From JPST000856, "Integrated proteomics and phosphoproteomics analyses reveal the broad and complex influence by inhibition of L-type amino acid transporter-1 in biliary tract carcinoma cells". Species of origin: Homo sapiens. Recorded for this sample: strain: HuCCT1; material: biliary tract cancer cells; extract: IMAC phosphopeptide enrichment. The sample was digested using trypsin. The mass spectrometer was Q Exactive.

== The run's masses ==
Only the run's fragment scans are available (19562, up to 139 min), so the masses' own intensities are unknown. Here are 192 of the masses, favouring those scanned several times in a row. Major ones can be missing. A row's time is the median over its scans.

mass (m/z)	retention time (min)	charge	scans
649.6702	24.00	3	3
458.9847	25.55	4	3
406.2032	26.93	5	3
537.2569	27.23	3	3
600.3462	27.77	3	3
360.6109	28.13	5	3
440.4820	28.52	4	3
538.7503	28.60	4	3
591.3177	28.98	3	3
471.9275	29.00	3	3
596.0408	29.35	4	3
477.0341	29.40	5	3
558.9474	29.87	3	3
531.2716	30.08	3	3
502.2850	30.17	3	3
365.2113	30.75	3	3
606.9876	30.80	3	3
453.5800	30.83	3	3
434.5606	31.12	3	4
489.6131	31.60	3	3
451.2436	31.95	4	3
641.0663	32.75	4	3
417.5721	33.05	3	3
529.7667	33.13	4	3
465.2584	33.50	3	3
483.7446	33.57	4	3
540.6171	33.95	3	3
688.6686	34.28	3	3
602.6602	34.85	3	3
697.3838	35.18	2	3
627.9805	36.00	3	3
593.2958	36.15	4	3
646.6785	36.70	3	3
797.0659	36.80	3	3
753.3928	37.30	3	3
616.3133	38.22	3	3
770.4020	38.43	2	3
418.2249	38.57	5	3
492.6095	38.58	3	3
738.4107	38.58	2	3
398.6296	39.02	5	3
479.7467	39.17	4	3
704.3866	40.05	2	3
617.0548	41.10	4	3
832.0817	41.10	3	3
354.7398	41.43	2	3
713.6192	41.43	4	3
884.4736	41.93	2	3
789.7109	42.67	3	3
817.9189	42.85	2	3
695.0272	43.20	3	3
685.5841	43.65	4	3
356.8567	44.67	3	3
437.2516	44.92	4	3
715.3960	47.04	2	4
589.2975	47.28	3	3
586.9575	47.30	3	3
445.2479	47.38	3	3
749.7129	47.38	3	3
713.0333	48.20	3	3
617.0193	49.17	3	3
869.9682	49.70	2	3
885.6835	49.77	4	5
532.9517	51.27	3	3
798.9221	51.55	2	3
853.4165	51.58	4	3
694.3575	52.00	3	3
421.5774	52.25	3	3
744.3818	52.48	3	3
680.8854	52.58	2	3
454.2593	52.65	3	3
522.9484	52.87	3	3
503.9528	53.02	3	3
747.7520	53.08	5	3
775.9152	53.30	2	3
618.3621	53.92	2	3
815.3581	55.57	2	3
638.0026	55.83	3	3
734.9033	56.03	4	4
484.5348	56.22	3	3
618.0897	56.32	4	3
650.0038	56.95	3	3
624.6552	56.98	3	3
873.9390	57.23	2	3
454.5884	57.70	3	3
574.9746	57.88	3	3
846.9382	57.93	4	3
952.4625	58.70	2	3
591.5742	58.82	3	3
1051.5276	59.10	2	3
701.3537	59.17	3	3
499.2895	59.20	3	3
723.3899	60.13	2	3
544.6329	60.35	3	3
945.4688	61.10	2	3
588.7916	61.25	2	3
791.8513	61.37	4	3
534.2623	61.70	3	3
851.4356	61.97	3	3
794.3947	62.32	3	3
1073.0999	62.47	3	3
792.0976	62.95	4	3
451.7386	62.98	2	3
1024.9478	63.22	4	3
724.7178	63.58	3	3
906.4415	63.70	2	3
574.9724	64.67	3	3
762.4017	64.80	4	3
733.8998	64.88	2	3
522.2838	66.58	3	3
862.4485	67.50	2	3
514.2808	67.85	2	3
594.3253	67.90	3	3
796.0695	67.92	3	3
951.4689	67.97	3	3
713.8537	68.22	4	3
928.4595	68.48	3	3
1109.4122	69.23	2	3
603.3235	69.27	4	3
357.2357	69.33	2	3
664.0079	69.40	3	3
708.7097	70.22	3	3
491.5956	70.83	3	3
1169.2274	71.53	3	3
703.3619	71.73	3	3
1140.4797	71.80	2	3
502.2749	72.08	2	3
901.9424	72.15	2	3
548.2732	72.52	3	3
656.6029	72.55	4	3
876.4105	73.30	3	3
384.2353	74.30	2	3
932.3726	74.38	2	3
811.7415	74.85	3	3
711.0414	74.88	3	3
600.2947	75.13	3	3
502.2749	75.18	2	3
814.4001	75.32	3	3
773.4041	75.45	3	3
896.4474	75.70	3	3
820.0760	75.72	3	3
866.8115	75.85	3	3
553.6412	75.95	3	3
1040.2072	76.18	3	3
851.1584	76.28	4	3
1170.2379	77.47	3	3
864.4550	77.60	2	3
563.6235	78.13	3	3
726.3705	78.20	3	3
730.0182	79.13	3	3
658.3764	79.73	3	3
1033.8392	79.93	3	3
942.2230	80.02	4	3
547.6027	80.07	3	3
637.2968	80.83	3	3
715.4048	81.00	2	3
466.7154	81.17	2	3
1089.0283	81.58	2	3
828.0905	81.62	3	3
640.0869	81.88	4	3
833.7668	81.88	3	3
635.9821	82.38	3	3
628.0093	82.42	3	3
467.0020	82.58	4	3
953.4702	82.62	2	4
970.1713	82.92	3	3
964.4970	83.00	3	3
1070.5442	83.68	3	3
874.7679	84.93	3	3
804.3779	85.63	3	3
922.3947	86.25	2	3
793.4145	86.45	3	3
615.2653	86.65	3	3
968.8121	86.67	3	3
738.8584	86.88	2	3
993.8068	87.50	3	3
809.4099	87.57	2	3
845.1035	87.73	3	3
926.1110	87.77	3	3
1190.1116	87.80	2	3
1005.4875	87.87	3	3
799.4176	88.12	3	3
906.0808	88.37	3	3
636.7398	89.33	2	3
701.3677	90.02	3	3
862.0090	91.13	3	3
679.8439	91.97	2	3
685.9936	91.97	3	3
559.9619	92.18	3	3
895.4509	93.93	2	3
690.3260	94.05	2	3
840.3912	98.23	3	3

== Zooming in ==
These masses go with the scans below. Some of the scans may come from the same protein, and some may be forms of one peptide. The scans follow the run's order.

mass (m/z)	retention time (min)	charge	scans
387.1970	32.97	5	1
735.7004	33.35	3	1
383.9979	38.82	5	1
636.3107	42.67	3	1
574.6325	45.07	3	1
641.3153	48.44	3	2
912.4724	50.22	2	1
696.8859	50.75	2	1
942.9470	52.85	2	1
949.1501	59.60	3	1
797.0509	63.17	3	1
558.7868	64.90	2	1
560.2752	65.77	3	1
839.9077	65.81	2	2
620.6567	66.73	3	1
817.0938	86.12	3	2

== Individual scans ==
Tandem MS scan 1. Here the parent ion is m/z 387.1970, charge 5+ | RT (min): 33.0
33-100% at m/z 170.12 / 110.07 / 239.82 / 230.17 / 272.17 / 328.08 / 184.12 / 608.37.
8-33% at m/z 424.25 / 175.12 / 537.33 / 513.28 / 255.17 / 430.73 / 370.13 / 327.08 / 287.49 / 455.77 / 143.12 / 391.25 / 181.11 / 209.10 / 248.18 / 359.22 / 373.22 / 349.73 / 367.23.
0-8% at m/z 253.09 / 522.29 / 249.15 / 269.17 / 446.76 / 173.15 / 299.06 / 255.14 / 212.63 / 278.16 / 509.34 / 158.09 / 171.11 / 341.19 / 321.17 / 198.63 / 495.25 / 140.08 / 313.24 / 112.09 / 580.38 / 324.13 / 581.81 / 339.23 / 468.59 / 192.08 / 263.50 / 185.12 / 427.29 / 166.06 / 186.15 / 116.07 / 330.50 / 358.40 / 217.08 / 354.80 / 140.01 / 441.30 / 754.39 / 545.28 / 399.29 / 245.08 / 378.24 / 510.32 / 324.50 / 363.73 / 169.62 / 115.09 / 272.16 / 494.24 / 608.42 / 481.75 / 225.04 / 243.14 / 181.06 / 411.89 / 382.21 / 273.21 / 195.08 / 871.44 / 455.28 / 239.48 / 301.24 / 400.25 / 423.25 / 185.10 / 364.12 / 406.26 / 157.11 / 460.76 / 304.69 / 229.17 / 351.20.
Leading candidate: (tmt)-HGLAHDEM(ox)K(tmt)S(ph)PR (secure)
Protein: Thyroid hormone receptor-associated protein 3 (THRAP3, Q9Y2W1)
Fragment annotation: H immonium at 110.07; tag ion at 230.17; y(2) at 272.17; b(1)(2+) at 184.12; b(4) at 608.37; b(2) at 424.25; y(1) at 175.12; b(3) at 537.33; b(6)(2+) at 430.73; b(6)(3+) at 287.49; int(GL-CO) at 143.12; int(AH-CO) at 181.11; int(AH) at 209.10; b(5)(2+) at 373.22; y(4)-H3PO4(2+) at 349.73; b(1) at 367.23; int(HD) at 253.09; b(5)(3+) at 249.15; b(3)(2+) at 269.17; y(2)-NH3 at 255.14; b(2)(2+) at 212.63; a(3) at 509.34; y(1)-NH3 at 158.09; int(GL) at 171.11; y(3)-H3PO4 at 341.19; b(7)(2+) at 495.25; R-NH3 immonium at 112.09; a(4) at 580.38; int(AHD) at 324.13; a(1) at 339.23; b(7)(3+) at 330.50; int(DE-CO) at 217.08; y(7)-H3PO4(2+) at 545.28; int(DE) at 245.08; y(5)-H3PO4(2+) at 423.25; y(1)-H2O at 157.11; b(4)(2+) at 304.69

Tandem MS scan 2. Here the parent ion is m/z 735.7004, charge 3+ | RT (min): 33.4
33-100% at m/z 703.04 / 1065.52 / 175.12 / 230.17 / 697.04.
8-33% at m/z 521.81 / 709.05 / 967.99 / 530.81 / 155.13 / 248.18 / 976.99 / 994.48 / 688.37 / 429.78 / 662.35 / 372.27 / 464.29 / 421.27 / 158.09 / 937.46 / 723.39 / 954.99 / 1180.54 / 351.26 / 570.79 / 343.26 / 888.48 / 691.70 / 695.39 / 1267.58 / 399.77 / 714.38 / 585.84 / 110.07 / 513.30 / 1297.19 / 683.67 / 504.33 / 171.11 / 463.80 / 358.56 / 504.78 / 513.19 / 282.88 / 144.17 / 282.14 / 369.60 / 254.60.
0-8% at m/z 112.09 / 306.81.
Leading candidate: (tmt)-K(tmt)RDS(ph)DAGSSTPTTSTR (secure)
Protein: SWI/SNF-related matrix-associated actin-dependent regulator of chromatin subfamily A member 4 (SMARCA4, P51532)
Fragment annotation: parent-H3PO4(3+) at 703.04; y(11) at 1065.52; y(1) at 175.12; tag ion at 230.17; b(5)-H3PO4(2+) at 521.81; y(10) at 994.48; b(3)(2+) at 429.78; y(6) at 662.35; b(2)(2+) at 372.27; b(4)-H3PO4(2+) at 464.29; b(3)-NH3(2+) at 421.27; y(1)-NH3 at 158.09; y(9) at 937.46; b(10)-H3PO4(2+) at 723.39; y(12) at 1180.54; b(5)(2+) at 570.79; b(7)-H3PO4(2+) at 585.84; R-NH3 immonium at 112.09

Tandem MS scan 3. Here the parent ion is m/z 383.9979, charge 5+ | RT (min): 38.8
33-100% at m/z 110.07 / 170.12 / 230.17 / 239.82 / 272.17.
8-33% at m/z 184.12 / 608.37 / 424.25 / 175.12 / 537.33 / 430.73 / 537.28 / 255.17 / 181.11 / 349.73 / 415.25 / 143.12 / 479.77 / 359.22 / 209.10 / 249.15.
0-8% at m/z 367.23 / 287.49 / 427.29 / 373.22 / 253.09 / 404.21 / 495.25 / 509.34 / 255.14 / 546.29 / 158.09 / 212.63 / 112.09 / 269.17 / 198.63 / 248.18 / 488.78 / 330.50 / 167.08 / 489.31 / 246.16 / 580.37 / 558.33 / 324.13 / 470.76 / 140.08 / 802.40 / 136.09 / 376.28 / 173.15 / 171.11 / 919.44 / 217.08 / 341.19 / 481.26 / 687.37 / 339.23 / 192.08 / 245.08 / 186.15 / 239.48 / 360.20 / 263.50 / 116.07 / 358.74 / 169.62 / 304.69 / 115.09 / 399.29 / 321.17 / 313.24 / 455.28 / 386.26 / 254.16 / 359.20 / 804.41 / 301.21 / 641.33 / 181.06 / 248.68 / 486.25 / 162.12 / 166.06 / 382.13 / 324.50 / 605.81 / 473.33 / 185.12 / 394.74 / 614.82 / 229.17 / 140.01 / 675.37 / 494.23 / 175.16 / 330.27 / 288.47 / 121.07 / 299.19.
Compared with scan 1, this peptide measures about 16.00 Da lighter. Recurring here: scan 1's b(5)(2+), b(5)(3+), b(6)(2+), b(6)(3+), b(7)(2+), b(7)(3+), y(1) and y(2).
Leading candidate: (tmt)-HGLAHDEMK(tmt)S(ph)PR (secure)
Protein: Thyroid hormone receptor-associated protein 3 (THRAP3, Q9Y2W1)
Fragment annotation: H immonium at 110.07; tag ion at 230.17; y(2) at 272.17; b(1)(2+) at 184.12; b(4) at 608.37; b(2) at 424.25; y(1) at 175.12; b(3) at 537.33; b(6)(2+) at 430.73; y(7)-H3PO4(2+) at 537.28; int(AH-CO) at 181.11; y(4)-H3PO4(2+) at 349.73; y(5)-H3PO4(2+) at 415.25; int(GL-CO) at 143.12; y(6)-H3PO4(2+) at 479.77; int(AH) at 209.10; b(5)(3+) at 249.15; b(1) at 367.23; b(6)(3+) at 287.49; b(5)(2+) at 373.22; int(HD) at 253.09; b(7)(2+) at 495.25; a(3) at 509.34; y(2)-NH3 at 255.14; y(1)-NH3 at 158.09; b(2)(2+) at 212.63; R-NH3 immonium at 112.09; b(3)(2+) at 269.17; b(7)(3+) at 330.50; int(MK(tmt)) at 489.31; a(4) at 580.37; int(AHD) at 324.13; int(GL) at 171.11; int(DE-CO) at 217.08; y(3)-H3PO4 at 341.19; a(1) at 339.23; int(DE) at 245.08; b(4)(2+) at 304.69; y(2)-H2O at 254.16; y(9)-H3PO4(2+) at 641.33; b(7)-H2O(2+) at 486.25; int(HDE) at 382.13; y(8)-H3PO4(2+) at 605.81

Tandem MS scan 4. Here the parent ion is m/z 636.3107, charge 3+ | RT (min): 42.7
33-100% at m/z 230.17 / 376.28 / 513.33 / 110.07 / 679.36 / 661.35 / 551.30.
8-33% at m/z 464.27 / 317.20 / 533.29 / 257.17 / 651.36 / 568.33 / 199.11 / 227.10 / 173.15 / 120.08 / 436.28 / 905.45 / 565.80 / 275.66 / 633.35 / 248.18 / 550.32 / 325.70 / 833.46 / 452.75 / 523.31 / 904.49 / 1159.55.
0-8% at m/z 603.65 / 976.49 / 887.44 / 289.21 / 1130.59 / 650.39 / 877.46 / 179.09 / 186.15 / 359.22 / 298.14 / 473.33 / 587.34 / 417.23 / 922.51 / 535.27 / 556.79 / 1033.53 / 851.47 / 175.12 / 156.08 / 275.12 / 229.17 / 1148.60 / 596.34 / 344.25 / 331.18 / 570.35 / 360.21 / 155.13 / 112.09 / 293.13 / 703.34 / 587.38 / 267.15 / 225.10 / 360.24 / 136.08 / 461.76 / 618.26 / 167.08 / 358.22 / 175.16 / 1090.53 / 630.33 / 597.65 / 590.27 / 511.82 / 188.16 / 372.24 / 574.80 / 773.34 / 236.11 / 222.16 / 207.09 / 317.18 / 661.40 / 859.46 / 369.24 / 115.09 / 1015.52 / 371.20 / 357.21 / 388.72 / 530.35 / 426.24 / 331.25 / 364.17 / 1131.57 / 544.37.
Leading candidate: (tmt)-SFSQPEAGGS(ph)HHK(tmt) (secure)
Protein: Heterogeneous nuclear ribonucleoprotein L-like (HNRNPLL, Q8WVV9)
Fragment annotation: tag ion at 230.17; y(1) at 376.28; y(2) at 513.33; H immonium at 110.07; b(4) at 679.36; b(4)-H2O at 661.35; b(3) at 551.30; b(2) at 464.27; b(1) at 317.20; b(3)-H2O at 533.29; y(2)(2+) at 257.17; a(4) at 651.36; int(PE-CO) at 199.11; int(PE) at 227.10; F immonium at 120.08; a(2) at 436.28; b(6) at 905.45; y(9)-H3PO4(2+) at 565.80; y(3)(2+) at 325.70; y(6)-H3PO4 at 833.46; y(7)-H3PO4(2+) at 452.75; a(3) at 523.31; y(7)-H3PO4 at 904.49; b(10)-H3PO4 at 1159.55; parent-H3PO4(3+) at 603.65; b(7) at 976.49; b(6)-H2O at 887.44; a(1) at 289.21; y(9)-H3PO4 at 1130.59; y(3) at 650.39; a(6) at 877.46; int(PEA) at 298.14; y(6)-H3PO4(2+) at 417.23; int(HH) at 275.12; y(4)-H3PO4(2+) at 360.21; b(9) at 1090.53; y(3)-NH3(2+) at 317.18; y(5)-H3PO4(2+) at 388.72

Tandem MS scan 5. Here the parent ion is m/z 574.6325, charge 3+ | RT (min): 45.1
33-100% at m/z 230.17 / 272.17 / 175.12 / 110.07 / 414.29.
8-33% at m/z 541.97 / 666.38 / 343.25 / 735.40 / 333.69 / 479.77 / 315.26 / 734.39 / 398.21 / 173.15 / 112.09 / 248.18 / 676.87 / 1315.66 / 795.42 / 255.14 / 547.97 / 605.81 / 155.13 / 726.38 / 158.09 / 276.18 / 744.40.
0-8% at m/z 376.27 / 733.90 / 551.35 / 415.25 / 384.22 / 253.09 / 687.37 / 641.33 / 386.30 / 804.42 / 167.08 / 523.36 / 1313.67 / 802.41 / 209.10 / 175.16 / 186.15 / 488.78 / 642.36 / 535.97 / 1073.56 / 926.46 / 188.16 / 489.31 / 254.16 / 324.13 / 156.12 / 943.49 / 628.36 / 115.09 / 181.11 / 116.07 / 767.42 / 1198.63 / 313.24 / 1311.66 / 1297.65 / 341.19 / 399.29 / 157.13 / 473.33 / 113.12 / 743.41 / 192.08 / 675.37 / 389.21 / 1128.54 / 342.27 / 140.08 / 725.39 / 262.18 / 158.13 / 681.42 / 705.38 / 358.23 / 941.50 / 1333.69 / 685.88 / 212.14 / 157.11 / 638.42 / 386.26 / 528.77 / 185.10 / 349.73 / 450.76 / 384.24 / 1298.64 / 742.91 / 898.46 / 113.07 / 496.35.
Against scan 3, the neutral mass is about 194.08 Da lighter. Recurring here: that scan's y(1) and y(2). Moved by the same mass, divided by the ion's charge: scan 3's b(3) to 343.25 (b(1) here), b(4) to 414.29 (b(2) here), b(5)(2+) to 276.18 (b(3)(2+) here), b(6)(2+) to 333.69 (b(4)(2+) here), b(7)(2+) to 398.21 (b(5)(2+) here).
Leading candidate: (tmt)-LAHDEMK(tmt)S(ph)PR (secure)
Protein: Thyroid hormone receptor-associated protein 3 (THRAP3, Q9Y2W1)
Fragment annotation: tag ion at 230.17; y(2) at 272.17; y(1) at 175.12; H immonium at 110.07; b(2) at 414.29; parent-H3PO4(3+) at 541.97; b(4) at 666.38; b(1) at 343.25; b(4)(2+) at 333.69; y(6)-H3PO4(2+) at 479.77; a(1) at 315.26; b(5)(2+) at 398.21; R-NH3 immonium at 112.09; b(8)-H3PO4(2+) at 676.87; b(5) at 795.42; y(2)-NH3 at 255.14; y(8)-H3PO4(2+) at 605.81; y(1)-NH3 at 158.09; b(3)(2+) at 276.18; b(3) at 551.35; y(5)-H3PO4(2+) at 415.25; int(HD) at 253.09; y(9)-H3PO4(2+) at 641.33; a(2) at 386.30; a(3) at 523.36; int(AH) at 209.10; b(7)(2+) at 642.36; y(7)-H3PO4 at 1073.56; b(6) at 926.46; int(MK(tmt)) at 489.31; y(2)-H2O at 254.16; int(AHD) at 324.13; int(AH-CO) at 181.11; a(5) at 767.42; y(3)-H3PO4 at 341.19; b(5)-H2O(2+) at 389.21; y(1)-H2O at 157.11; y(4)-H3PO4(2+) at 349.73; a(6) at 898.46

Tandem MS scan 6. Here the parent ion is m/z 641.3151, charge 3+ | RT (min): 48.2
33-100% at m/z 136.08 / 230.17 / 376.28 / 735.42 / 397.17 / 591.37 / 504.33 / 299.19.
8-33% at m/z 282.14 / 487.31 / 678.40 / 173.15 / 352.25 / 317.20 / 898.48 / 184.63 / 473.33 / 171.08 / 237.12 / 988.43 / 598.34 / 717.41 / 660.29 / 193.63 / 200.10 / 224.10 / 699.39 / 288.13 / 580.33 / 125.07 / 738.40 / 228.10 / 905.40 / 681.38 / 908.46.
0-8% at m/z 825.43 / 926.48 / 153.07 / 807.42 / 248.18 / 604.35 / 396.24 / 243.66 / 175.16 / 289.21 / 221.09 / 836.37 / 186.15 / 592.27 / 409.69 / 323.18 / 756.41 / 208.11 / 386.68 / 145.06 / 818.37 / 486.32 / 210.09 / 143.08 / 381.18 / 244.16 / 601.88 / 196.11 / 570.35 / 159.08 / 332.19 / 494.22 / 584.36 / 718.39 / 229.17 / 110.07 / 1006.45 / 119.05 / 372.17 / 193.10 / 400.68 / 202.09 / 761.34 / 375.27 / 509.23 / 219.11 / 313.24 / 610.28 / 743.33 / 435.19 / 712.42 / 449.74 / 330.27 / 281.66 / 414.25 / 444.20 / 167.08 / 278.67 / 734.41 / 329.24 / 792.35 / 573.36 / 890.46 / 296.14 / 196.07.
Leading candidate: (tmt)-S(ph)PPSTGSTYGSSQK(tmt) (favoured); else (tmt)-SPPST(ph)GSTYGSSQK(tmt) (outside chance); else (tmt)-SPPS(ph)TGSTYGSSQK(tmt) (outside chance)
Protein: Thyroid hormone receptor-associated protein 3 (THRAP3, Q9Y2W1)
Fragment annotation, assuming the first: Y immonium at 136.08; tag ion at 230.17; y(1) at 376.28; y(5) at 735.42; b(1) at 397.17; y(3) at 591.37; y(2) at 504.33; int(PPS) at 282.14; y(2)-NH3 at 487.31; y(4) at 678.40; y(6) at 898.48; y(5)-H2O at 717.41; b(4)-H2O at 660.29; b(4)-H3PO4 at 580.33; b(6)-H3PO4 at 738.40; b(7)-H2O at 905.40; b(5)-H3PO4 at 681.38; b(7)-H3PO4 at 825.43; b(8)-H3PO4 at 926.48; b(2)-H3PO4 at 396.24; int(YG) at 221.09; b(6) at 836.37; int(GS) at 145.06; b(6)-H2O at 818.37; y(2)-H2O at 486.32; y(2)-NH3(2+) at 244.16; int(TG) at 159.08; b(2) at 494.22; y(5)-NH3 at 718.39; b(8)-H2O at 1006.45; int(YG-CO) at 193.10; b(5)-H2O at 761.34; y(6)(2+) at 449.74; y(3)-H2O at 573.36

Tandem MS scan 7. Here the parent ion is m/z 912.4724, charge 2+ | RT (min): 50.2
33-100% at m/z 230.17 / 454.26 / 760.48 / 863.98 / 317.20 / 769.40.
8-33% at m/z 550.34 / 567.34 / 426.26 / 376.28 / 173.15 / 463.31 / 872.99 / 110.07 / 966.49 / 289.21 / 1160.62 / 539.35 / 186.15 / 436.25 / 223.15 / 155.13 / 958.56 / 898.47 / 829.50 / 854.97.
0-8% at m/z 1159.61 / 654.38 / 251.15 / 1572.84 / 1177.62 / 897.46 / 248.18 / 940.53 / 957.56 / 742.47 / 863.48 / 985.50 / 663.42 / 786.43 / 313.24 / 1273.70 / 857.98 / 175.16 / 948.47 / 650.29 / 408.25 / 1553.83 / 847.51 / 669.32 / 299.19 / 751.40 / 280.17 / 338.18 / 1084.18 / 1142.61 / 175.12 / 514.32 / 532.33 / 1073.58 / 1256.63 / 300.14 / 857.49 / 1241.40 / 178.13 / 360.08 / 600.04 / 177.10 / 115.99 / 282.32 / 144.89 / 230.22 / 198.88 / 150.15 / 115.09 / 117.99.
Leading candidate: (tmt)-SHISDQS(ph)PLSSK(tmt) (secure)
Protein: Lamina-associated polypeptide 2, isoform alpha (TMPO, P42166)
Fragment annotation: tag ion at 230.17; b(2) at 454.26; y(5) at 760.48; b(1) at 317.20; b(5) at 769.40; y(3) at 550.34; b(3) at 567.34; a(2) at 426.26; y(1) at 376.28; y(2) at 463.31; H immonium at 110.07; b(7)-H3PO4 at 966.49; a(1) at 289.21; a(3) at 539.35; b(2)-H2O at 436.25; int(HI-CO) at 223.15; y(6)-H3PO4 at 829.50; y(9)-H3PO4 at 1159.61; b(4) at 654.38; int(HI) at 251.15; b(6) at 897.46; y(7)-H3PO4 at 957.56; y(5)-H2O at 742.47; parent-H3PO4(2+) at 863.48; y(4) at 663.42; b(5)-H2O at 751.40; int(HIS) at 338.18; y(3)-H2O at 532.33

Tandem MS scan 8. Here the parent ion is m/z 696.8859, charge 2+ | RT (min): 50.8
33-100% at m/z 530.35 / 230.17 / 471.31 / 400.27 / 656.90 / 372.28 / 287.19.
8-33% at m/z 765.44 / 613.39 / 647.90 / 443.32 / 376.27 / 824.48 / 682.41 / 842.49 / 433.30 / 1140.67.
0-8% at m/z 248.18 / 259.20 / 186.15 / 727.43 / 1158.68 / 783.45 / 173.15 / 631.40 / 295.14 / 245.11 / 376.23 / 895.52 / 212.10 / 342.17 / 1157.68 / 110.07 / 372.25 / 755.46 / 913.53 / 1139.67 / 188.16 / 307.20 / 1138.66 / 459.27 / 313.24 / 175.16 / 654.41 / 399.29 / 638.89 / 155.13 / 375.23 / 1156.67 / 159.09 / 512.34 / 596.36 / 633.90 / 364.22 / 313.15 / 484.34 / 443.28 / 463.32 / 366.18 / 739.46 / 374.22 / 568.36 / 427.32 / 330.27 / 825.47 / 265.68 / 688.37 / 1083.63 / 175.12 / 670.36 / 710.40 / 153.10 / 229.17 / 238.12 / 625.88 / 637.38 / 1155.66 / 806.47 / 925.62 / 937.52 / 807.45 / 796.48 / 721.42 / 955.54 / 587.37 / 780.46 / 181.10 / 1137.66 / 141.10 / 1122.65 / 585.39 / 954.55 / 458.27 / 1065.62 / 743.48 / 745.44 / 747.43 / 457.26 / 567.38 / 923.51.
Leading candidate: (tmt)-GLAPNT(ph)PGK(tmt) (secure)
Protein: Protein regulator of cytokinesis 1 (PRC1, O43663)
Fragment annotation: y(3) at 530.35; tag ion at 230.17; b(3) at 471.31; b(2) at 400.27; a(2) at 372.28; b(1) at 287.19; b(6)-H3PO4 at 765.44; y(4)-H3PO4 at 613.39; parent-H3PO4(2+) at 647.90; a(3) at 443.32; y(1) at 376.27; y(6)-H3PO4 at 824.48; b(5) at 682.41; y(2) at 433.30; a(1) at 259.20; y(5)-H3PO4 at 727.43; y(7)-H3PO4 at 895.52; int(PN) at 212.10; y(4)-H3PO4(2+) at 307.20; a(5) at 654.41; y(3)-H2O at 512.34; y(5)-H3PO4(2+) at 364.22; b(4) at 568.36; parent-NH3(2+) at 688.37

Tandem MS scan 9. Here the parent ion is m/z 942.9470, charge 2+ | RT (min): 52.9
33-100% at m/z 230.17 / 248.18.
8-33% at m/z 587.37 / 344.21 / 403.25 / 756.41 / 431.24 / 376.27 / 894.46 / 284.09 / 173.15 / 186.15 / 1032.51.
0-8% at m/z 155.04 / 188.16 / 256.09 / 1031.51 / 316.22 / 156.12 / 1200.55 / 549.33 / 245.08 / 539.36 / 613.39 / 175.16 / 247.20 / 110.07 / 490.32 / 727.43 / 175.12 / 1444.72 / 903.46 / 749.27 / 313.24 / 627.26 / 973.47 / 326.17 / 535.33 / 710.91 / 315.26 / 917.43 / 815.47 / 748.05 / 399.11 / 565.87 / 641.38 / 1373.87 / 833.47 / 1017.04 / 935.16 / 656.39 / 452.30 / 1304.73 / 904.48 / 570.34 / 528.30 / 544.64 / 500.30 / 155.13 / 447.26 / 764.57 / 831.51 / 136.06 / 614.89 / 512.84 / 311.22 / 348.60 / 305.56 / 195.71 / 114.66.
Leading candidate: (tmt)-NSPLDC(cam)GSAS(ph)PNK(tmt) (secure)
Protein: Ankyrin repeat domain-containing protein 17 (ANKRD17, O75179)
Fragment annotation: tag ion at 230.17; y(3) at 587.37; b(1) at 344.21; a(2) at 403.25; b(5) at 756.41; b(2) at 431.24; y(1) at 376.27; y(8)-H3PO4 iso1 at 1032.51; y(8)-H3PO4 at 1031.51; a(1) at 316.22; b(10)-H3PO4 at 1200.55; a(4) at 613.39; y(2) at 490.32; y(5)-H3PO4 at 727.43; b(7) at 973.47; int(PLD) at 326.17; b(4) at 641.38; y(4)-H3PO4 at 656.39; y(3)-NH3 at 570.34; b(3) at 528.30; a(3) at 500.30

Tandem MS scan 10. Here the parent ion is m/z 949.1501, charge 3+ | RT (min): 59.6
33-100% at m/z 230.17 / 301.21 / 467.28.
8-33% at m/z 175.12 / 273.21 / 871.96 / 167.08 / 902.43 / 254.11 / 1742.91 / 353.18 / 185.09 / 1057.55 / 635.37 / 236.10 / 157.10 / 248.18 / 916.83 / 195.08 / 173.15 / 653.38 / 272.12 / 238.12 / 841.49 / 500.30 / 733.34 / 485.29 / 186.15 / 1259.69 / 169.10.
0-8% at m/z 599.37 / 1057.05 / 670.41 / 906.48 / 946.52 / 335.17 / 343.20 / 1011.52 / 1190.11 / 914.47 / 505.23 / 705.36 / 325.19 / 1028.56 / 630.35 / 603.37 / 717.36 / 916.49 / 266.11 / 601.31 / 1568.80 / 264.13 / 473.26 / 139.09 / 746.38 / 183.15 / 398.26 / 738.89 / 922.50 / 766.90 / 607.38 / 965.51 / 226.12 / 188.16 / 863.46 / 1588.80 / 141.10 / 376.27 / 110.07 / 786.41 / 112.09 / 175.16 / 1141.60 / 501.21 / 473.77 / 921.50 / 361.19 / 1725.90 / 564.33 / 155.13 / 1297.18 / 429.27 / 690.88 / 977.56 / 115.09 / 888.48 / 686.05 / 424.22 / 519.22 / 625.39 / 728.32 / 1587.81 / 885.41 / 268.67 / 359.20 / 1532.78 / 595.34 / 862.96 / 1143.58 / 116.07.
Leading candidate: (tmt)-APS(ph)PAPSSVPLGSEK(tmt)PSNVSQDR (probable)
Protein: Ankyrin repeat domain-containing protein 17 (ANKRD17, O75179)
Fragment annotation: tag ion at 230.17; b(1) at 301.21; b(3)-H3PO4 at 467.28; y(1) at 175.12; a(1) at 273.21; y(14)(2+) at 871.96; y(8) at 902.43; int(PSS-H2O) at 254.11; y(14) at 1742.91; int(PAPS) at 353.18; y(18)(2+) iso1 at 1057.55; b(5)-H3PO4 at 635.37; parent-H3PO4(3+) iso1 at 916.83; int(PSS) at 272.12; int(PLGSEK(tmt)) at 841.49; b(5) at 733.34; y(9) at 1259.69; y(18)(2+) at 1057.05; b(8)-H3PO4 at 906.48; y(4) at 505.23; a(5) at 705.36; y(9)(2+) at 630.35; parent-H3PO4(3+) at 916.49; b(2) at 398.26; y(12)(2+) at 766.90; y(14)-H2O(2+) iso1 at 863.46; R-NH3 immonium at 112.09; y(15)(2+) at 921.50; y(14)-NH3 at 1725.90; b(4)-H3PO4 at 564.33; y(8)-NH3 at 885.41; y(12) at 1532.78; y(14)-H2O(2+) at 862.96

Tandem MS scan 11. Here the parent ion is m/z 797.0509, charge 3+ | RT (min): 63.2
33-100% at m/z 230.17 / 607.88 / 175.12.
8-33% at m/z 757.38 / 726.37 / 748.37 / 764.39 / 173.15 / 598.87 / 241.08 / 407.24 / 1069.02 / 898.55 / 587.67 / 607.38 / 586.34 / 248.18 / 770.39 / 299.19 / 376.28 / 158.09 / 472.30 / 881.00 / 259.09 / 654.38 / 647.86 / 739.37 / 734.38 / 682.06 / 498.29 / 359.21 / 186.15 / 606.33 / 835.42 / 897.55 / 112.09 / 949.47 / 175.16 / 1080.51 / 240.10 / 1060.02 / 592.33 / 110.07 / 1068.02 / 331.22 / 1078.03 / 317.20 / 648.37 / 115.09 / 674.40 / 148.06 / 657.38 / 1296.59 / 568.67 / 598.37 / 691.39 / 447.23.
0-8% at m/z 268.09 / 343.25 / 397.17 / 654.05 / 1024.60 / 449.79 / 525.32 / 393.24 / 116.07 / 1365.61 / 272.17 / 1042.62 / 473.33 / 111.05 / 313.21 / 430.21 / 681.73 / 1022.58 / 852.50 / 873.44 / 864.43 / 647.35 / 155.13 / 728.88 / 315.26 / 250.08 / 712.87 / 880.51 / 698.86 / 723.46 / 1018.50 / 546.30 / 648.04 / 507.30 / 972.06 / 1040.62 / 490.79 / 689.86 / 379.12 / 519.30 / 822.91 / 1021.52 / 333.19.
Leading candidate: (tmt)-LENARLS(ph)SEMNTSTVNSAR (probable); else (tmt)-LENARLSS(ph)EMNTSTVNSAR (outside chance)
Protein: Lamin-B1 (LMNB1, P20700)
Fragment annotation, assuming the first: tag ion at 230.17; y(1) at 175.12; parent-H3PO4(3+) at 764.39; b(5)(2+) at 407.24; b(3) at 586.34; y(1)-NH3 at 158.09; b(2) at 472.30; y(7) at 734.38; b(7)-H3PO4(2+) at 498.29; b(9)-H3PO4(2+) at 606.33; y(8) at 835.42; R-NH3 immonium at 112.09; y(9) at 949.47; y(10) at 1080.51; b(4) at 657.38; y(12) at 1296.59; y(4) at 447.23; b(1) at 343.25; y(13)-H3PO4 at 1365.61; y(4)-NH3 at 430.21; b(14)-H3PO4(2+) at 873.44; y(6) at 647.35; b(11)-H3PO4(2+) at 728.88; a(1) at 315.26; y(5) at 546.30; b(13)-H3PO4(2+) at 822.91; y(3) at 333.19

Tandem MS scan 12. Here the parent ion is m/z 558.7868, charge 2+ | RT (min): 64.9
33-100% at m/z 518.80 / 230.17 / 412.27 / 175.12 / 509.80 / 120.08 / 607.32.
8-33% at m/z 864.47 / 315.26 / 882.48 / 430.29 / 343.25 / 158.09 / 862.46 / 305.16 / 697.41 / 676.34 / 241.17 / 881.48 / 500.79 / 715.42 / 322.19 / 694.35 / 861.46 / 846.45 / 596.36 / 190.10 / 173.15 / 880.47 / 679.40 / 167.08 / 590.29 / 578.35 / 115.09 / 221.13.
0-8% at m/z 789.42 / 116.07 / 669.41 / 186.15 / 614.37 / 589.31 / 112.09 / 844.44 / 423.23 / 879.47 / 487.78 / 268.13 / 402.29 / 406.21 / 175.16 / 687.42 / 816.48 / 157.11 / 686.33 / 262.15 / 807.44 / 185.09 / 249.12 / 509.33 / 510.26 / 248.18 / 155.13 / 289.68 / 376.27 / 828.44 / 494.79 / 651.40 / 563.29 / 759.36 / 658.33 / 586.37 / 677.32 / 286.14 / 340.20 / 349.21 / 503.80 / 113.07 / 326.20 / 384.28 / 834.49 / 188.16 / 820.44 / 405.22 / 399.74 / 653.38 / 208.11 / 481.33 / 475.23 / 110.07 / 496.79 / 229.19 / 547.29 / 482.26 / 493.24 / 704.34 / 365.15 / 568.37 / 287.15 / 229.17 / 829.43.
Leading candidate: (tmt)-IS(ph)PSTFR (secure)
Protein: Thyroid hormone receptor-associated protein 3 (THRAP3, Q9Y2W1)
Fragment annotation: tag ion at 230.17; b(2)-H3PO4 at 412.27; y(1) at 175.12; parent-H3PO4(2+) at 509.80; F immonium at 120.08; y(5) at 607.32; a(1) at 315.26; b(1) at 343.25; y(1)-NH3 at 158.09; y(2)-NH3 at 305.16; b(5)-H3PO4 at 697.41; y(2) at 322.19; b(4)-H3PO4 at 596.36; int(PS-H2O) at 167.08; y(5)-NH3 at 590.29; int(TF-CO) at 221.13; y(5)-H2O at 589.31; R-NH3 immonium at 112.09; y(3) at 423.23; int(PST-H2O) at 268.13; y(3)-NH3 at 406.21; y(1)-H2O at 157.11; int(PS) at 185.09; int(TF) at 249.12; b(3)-H3PO4 at 509.33; int(PST) at 286.14; y(3)-H2O at 405.22; a(2) at 482.26; y(4)-NH3 at 493.24

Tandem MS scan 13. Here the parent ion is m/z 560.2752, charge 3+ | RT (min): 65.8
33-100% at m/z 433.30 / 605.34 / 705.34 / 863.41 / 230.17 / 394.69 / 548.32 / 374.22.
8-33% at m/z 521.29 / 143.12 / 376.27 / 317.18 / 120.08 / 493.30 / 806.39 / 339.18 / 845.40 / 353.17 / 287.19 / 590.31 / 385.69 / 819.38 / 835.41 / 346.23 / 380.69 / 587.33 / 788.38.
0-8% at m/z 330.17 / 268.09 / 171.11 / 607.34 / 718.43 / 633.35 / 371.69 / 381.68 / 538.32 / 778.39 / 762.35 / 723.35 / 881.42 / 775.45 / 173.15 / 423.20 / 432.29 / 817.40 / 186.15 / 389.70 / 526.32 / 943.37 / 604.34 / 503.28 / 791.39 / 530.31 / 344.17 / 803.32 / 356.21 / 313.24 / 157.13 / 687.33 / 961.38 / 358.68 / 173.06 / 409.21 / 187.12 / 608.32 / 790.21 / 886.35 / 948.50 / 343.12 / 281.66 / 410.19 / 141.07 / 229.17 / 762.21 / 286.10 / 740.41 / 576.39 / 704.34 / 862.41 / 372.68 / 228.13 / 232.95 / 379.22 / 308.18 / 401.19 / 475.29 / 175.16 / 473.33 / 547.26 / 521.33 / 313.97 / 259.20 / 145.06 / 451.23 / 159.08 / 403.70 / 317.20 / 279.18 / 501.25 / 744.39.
Leading candidate: (tmt)-GSFS(ph)DTGLGDGK(tmt) (probable)
Protein: Thyroid hormone receptor-associated protein 3 (THRAP3, Q9Y2W1)
Fragment annotation: y(2) at 433.30; y(4) at 605.34; b(5)-H3PO4 at 705.34; b(7)-H3PO4 at 863.41; tag ion at 230.17; y(3) at 548.32; b(2) at 374.22; b(3) at 521.29; int(GL-CO) at 143.12; y(1) at 376.27; F immonium at 120.08; a(3) at 493.30; b(6)-H3PO4 at 806.39; b(1) at 287.19; b(4)-H3PO4 at 590.31; a(2) at 346.23; y(4)-H2O at 587.33; int(GL) at 171.11; y(5) at 718.43; y(6) at 775.45; b(7)-H2O at 943.37; b(3)-H2O at 503.28; y(3)-H2O at 530.31; b(5) at 803.32; b(2)-H2O at 356.21; b(7) at 961.38; int(GD) at 173.06; b(6)-H2O at 886.35; int(TG-H2O) at 141.07; int(GLG) at 228.13; y(6)-H2O(2+) at 379.22; a(1) at 259.20; int(GD-CO) at 145.06; int(TG) at 159.08

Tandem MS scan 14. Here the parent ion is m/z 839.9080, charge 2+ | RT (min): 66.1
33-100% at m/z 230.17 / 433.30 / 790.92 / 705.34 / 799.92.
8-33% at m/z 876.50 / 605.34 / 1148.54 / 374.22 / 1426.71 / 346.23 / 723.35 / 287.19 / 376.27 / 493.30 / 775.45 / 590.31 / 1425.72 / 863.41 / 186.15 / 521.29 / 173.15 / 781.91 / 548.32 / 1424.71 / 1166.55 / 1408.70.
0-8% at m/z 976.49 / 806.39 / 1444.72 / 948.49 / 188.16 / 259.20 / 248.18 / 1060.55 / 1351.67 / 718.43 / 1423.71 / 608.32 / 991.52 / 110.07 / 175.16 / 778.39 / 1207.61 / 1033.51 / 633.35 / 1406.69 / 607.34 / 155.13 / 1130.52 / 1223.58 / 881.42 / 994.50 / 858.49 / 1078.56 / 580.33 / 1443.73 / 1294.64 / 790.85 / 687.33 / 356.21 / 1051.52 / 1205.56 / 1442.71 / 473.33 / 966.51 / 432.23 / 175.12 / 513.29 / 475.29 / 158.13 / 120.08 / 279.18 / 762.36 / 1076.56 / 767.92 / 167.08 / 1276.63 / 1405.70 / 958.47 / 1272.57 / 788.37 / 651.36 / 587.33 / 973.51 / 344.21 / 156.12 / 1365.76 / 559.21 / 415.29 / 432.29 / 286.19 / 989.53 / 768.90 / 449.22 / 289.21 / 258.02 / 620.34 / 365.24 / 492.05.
The same neutral mass as scan 13, at another charge and at about the same time. Recurring here: that scan's b(2), b(3), y(1), y(2), y(3), y(4), y(5) and y(6).
Leading candidate: (tmt)-GSFS(ph)DTGLGDGK(tmt) (probable); else (tmt)-GSFSDT(ph)GLGDGK(tmt) (outside chance)
Protein: Thyroid hormone receptor-associated protein 3 (THRAP3, Q9Y2W1)
Fragment annotation, assuming the first: tag ion at 230.17; y(2) at 433.30; parent-H3PO4(2+) at 790.92; b(5)-H3PO4 at 705.34; y(7) at 876.50; y(4) at 605.34; b(10)-H3PO4 at 1148.54; b(2) at 374.22; a(2) at 346.23; b(1) at 287.19; y(1) at 376.27; a(3) at 493.30; y(6) at 775.45; b(4)-H3PO4 at 590.31; b(7)-H3PO4 at 863.41; b(3) at 521.29; y(3) at 548.32; b(8)-H3PO4 at 976.49; b(6)-H3PO4 at 806.39; a(1) at 259.20; y(9)-H3PO4 at 1060.55; y(5) at 718.43; y(8) at 991.52; y(10)-H3PO4 at 1207.61; b(9)-H3PO4 at 1033.51; y(7)-H2O at 858.49; y(11)-H3PO4 at 1294.64; b(2)-H2O at 356.21; b(11)-H3PO4 at 1205.56; F immonium at 120.08; y(4)-H2O at 587.33; y(8)-H2O at 973.51; y(2)-H2O at 415.29

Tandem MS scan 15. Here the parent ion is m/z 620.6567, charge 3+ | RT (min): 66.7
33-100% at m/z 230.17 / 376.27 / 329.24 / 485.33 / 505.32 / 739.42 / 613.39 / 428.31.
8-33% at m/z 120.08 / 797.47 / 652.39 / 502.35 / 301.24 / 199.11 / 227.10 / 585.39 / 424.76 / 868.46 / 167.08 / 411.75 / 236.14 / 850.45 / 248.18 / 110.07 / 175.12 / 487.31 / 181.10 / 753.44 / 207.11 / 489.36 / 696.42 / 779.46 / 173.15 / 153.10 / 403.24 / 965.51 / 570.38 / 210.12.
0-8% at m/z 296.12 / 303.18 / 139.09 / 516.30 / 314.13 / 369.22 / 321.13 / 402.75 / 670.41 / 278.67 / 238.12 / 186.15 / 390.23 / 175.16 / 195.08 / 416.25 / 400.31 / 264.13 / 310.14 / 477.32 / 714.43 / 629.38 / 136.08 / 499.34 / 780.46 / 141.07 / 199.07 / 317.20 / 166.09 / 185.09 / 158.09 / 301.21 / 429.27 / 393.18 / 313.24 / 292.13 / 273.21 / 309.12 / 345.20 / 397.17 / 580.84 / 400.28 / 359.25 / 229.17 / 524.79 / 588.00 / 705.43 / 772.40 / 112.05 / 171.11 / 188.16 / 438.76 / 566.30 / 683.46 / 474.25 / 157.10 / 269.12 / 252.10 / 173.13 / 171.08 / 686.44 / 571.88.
Leading candidate: (tmt)-VVGQTT(ph)PESFEK(tmt) (secure)
Protein: A-kinase anchor protein 12 (AKAP12, Q02952)
Fragment annotation: tag ion at 230.17; y(1) at 376.27; b(1) at 329.24; b(3) at 485.33; y(2) at 505.32; y(4) at 739.42; b(4) at 613.39; b(2) at 428.31; F immonium at 120.08; b(6)-H3PO4 at 797.47; y(3) at 652.39; a(1) at 301.24; int(PE-CO) at 199.11; int(PE) at 227.10; a(4) at 585.39; y(5) at 868.46; y(5)-H2O at 850.45; y(2)-H2O at 487.31; b(5)-H2O at 696.42; y(6) at 965.51; int(PES-H2O) at 296.12; int(PES) at 314.13; a(2) at 400.31; b(5) at 714.43; y(1)-NH3 at 359.25; parent-H3PO4(3+) at 588.00; y(6)-H2O(2+) at 474.25; int(VG) at 157.10; a(5) at 686.44

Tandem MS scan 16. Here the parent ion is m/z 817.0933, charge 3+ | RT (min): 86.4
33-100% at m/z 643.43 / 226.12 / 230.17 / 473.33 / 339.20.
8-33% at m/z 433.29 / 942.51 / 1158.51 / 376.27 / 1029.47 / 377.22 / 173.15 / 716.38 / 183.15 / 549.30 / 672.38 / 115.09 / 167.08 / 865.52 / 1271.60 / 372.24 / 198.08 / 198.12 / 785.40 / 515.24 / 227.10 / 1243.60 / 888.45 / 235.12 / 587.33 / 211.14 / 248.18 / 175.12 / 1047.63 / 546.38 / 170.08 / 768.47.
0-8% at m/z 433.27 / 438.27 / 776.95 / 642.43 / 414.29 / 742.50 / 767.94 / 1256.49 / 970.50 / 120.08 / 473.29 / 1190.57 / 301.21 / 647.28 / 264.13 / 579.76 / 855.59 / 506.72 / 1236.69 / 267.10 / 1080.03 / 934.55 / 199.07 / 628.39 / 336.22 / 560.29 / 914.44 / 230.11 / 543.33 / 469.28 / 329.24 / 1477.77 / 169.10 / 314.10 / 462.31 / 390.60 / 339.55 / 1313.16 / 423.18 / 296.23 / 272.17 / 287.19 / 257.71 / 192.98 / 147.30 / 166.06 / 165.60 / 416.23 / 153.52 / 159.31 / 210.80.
Leading candidate: (tmt)-ALEESESSQLIS(ph)PPLAQAIR isolated at M+1 (probable)
Protein: Lamina-associated polypeptide 2, isoform alpha (TMPO, P42166)
Fragment annotation: tag ion at 230.17; b(4) at 672.38; y(8) at 865.52; b(6) at 888.45; y(1) at 175.12; y(10)-H3PO4 at 1047.63; y(7) at 768.47; y(8)(2+) at 433.27; b(2) at 414.29; b(9) at 1190.57; b(1) at 301.21; y(9)-H3PO4 at 934.55; b(3) at 543.33

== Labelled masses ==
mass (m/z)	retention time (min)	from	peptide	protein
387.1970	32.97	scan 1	(tmt)-HGLAHDEM(ox)K(tmt)S(ph)PR	THRAP3
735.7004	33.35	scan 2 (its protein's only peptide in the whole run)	(tmt)-K(tmt)RDS(ph)DAGSSTPTTSTR	SMARCA4 (rests on one peptide)
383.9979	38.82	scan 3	(tmt)-HGLAHDEMK(tmt)S(ph)PR	THRAP3
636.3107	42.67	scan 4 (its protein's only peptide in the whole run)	(tmt)-SFSQPEAGGS(ph)HHK(tmt)	HNRNPLL (rests on one peptide)
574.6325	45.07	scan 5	(tmt)-LAHDEMK(tmt)S(ph)PR	THRAP3
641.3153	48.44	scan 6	(tmt)-S(ph)PPSTGSTYGSSQK(tmt) (site uncertain)	THRAP3
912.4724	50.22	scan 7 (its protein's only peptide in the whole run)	(tmt)-SHISDQS(ph)PLSSK(tmt)	TMPO (rests on one peptide)
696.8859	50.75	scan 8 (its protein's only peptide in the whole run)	(tmt)-GLAPNT(ph)PGK(tmt)	PRC1 (rests on one peptide)
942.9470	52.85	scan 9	(tmt)-NSPLDC(cam)GSAS(ph)PNK(tmt)	ANKRD17
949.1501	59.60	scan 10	(tmt)-APS(ph)PAPSSVPLGSEK(tmt)PSNVSQDR	ANKRD17
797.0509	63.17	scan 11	(tmt)-LENARLS(ph)SEMNTSTVNSAR (site uncertain)	LMNB1
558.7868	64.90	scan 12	(tmt)-IS(ph)PSTFR	THRAP3
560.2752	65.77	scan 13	(tmt)-GSFS(ph)DTGLGDGK(tmt)	THRAP3
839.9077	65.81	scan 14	(tmt)-GSFS(ph)DTGLGDGK(tmt) (site uncertain)	THRAP3
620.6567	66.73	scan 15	(tmt)-VVGQTT(ph)PESFEK(tmt)	AKAP12
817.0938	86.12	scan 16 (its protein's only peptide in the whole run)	(tmt)-ALEESESSQLIS(ph)PPLAQAIR isolated at M+1	TMPO (rests on one peptide)

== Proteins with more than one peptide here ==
- Scans 1, 3, 5, 6, 12, 13 and 14: 5 peptides of Thyroid hormone receptor-associated protein 3 (THRAP3, Q9Y2W1). These scans cover residues 320-333, 376-387, 681-687 and 689-700 of its 955 residues.
- Scans 7 and 16: 2 peptides of Lamina-associated polypeptide 2, isoform alpha (TMPO, P42166). These scans cover residues 345-356 and 359-378 of its 694 residues.
- Scans 9 and 10: 2 peptides of Ankyrin repeat domain-containing protein 17 (ANKRD17, O75179). These scans cover residues 2058-2070 and 2399-2421 of its 2603 residues.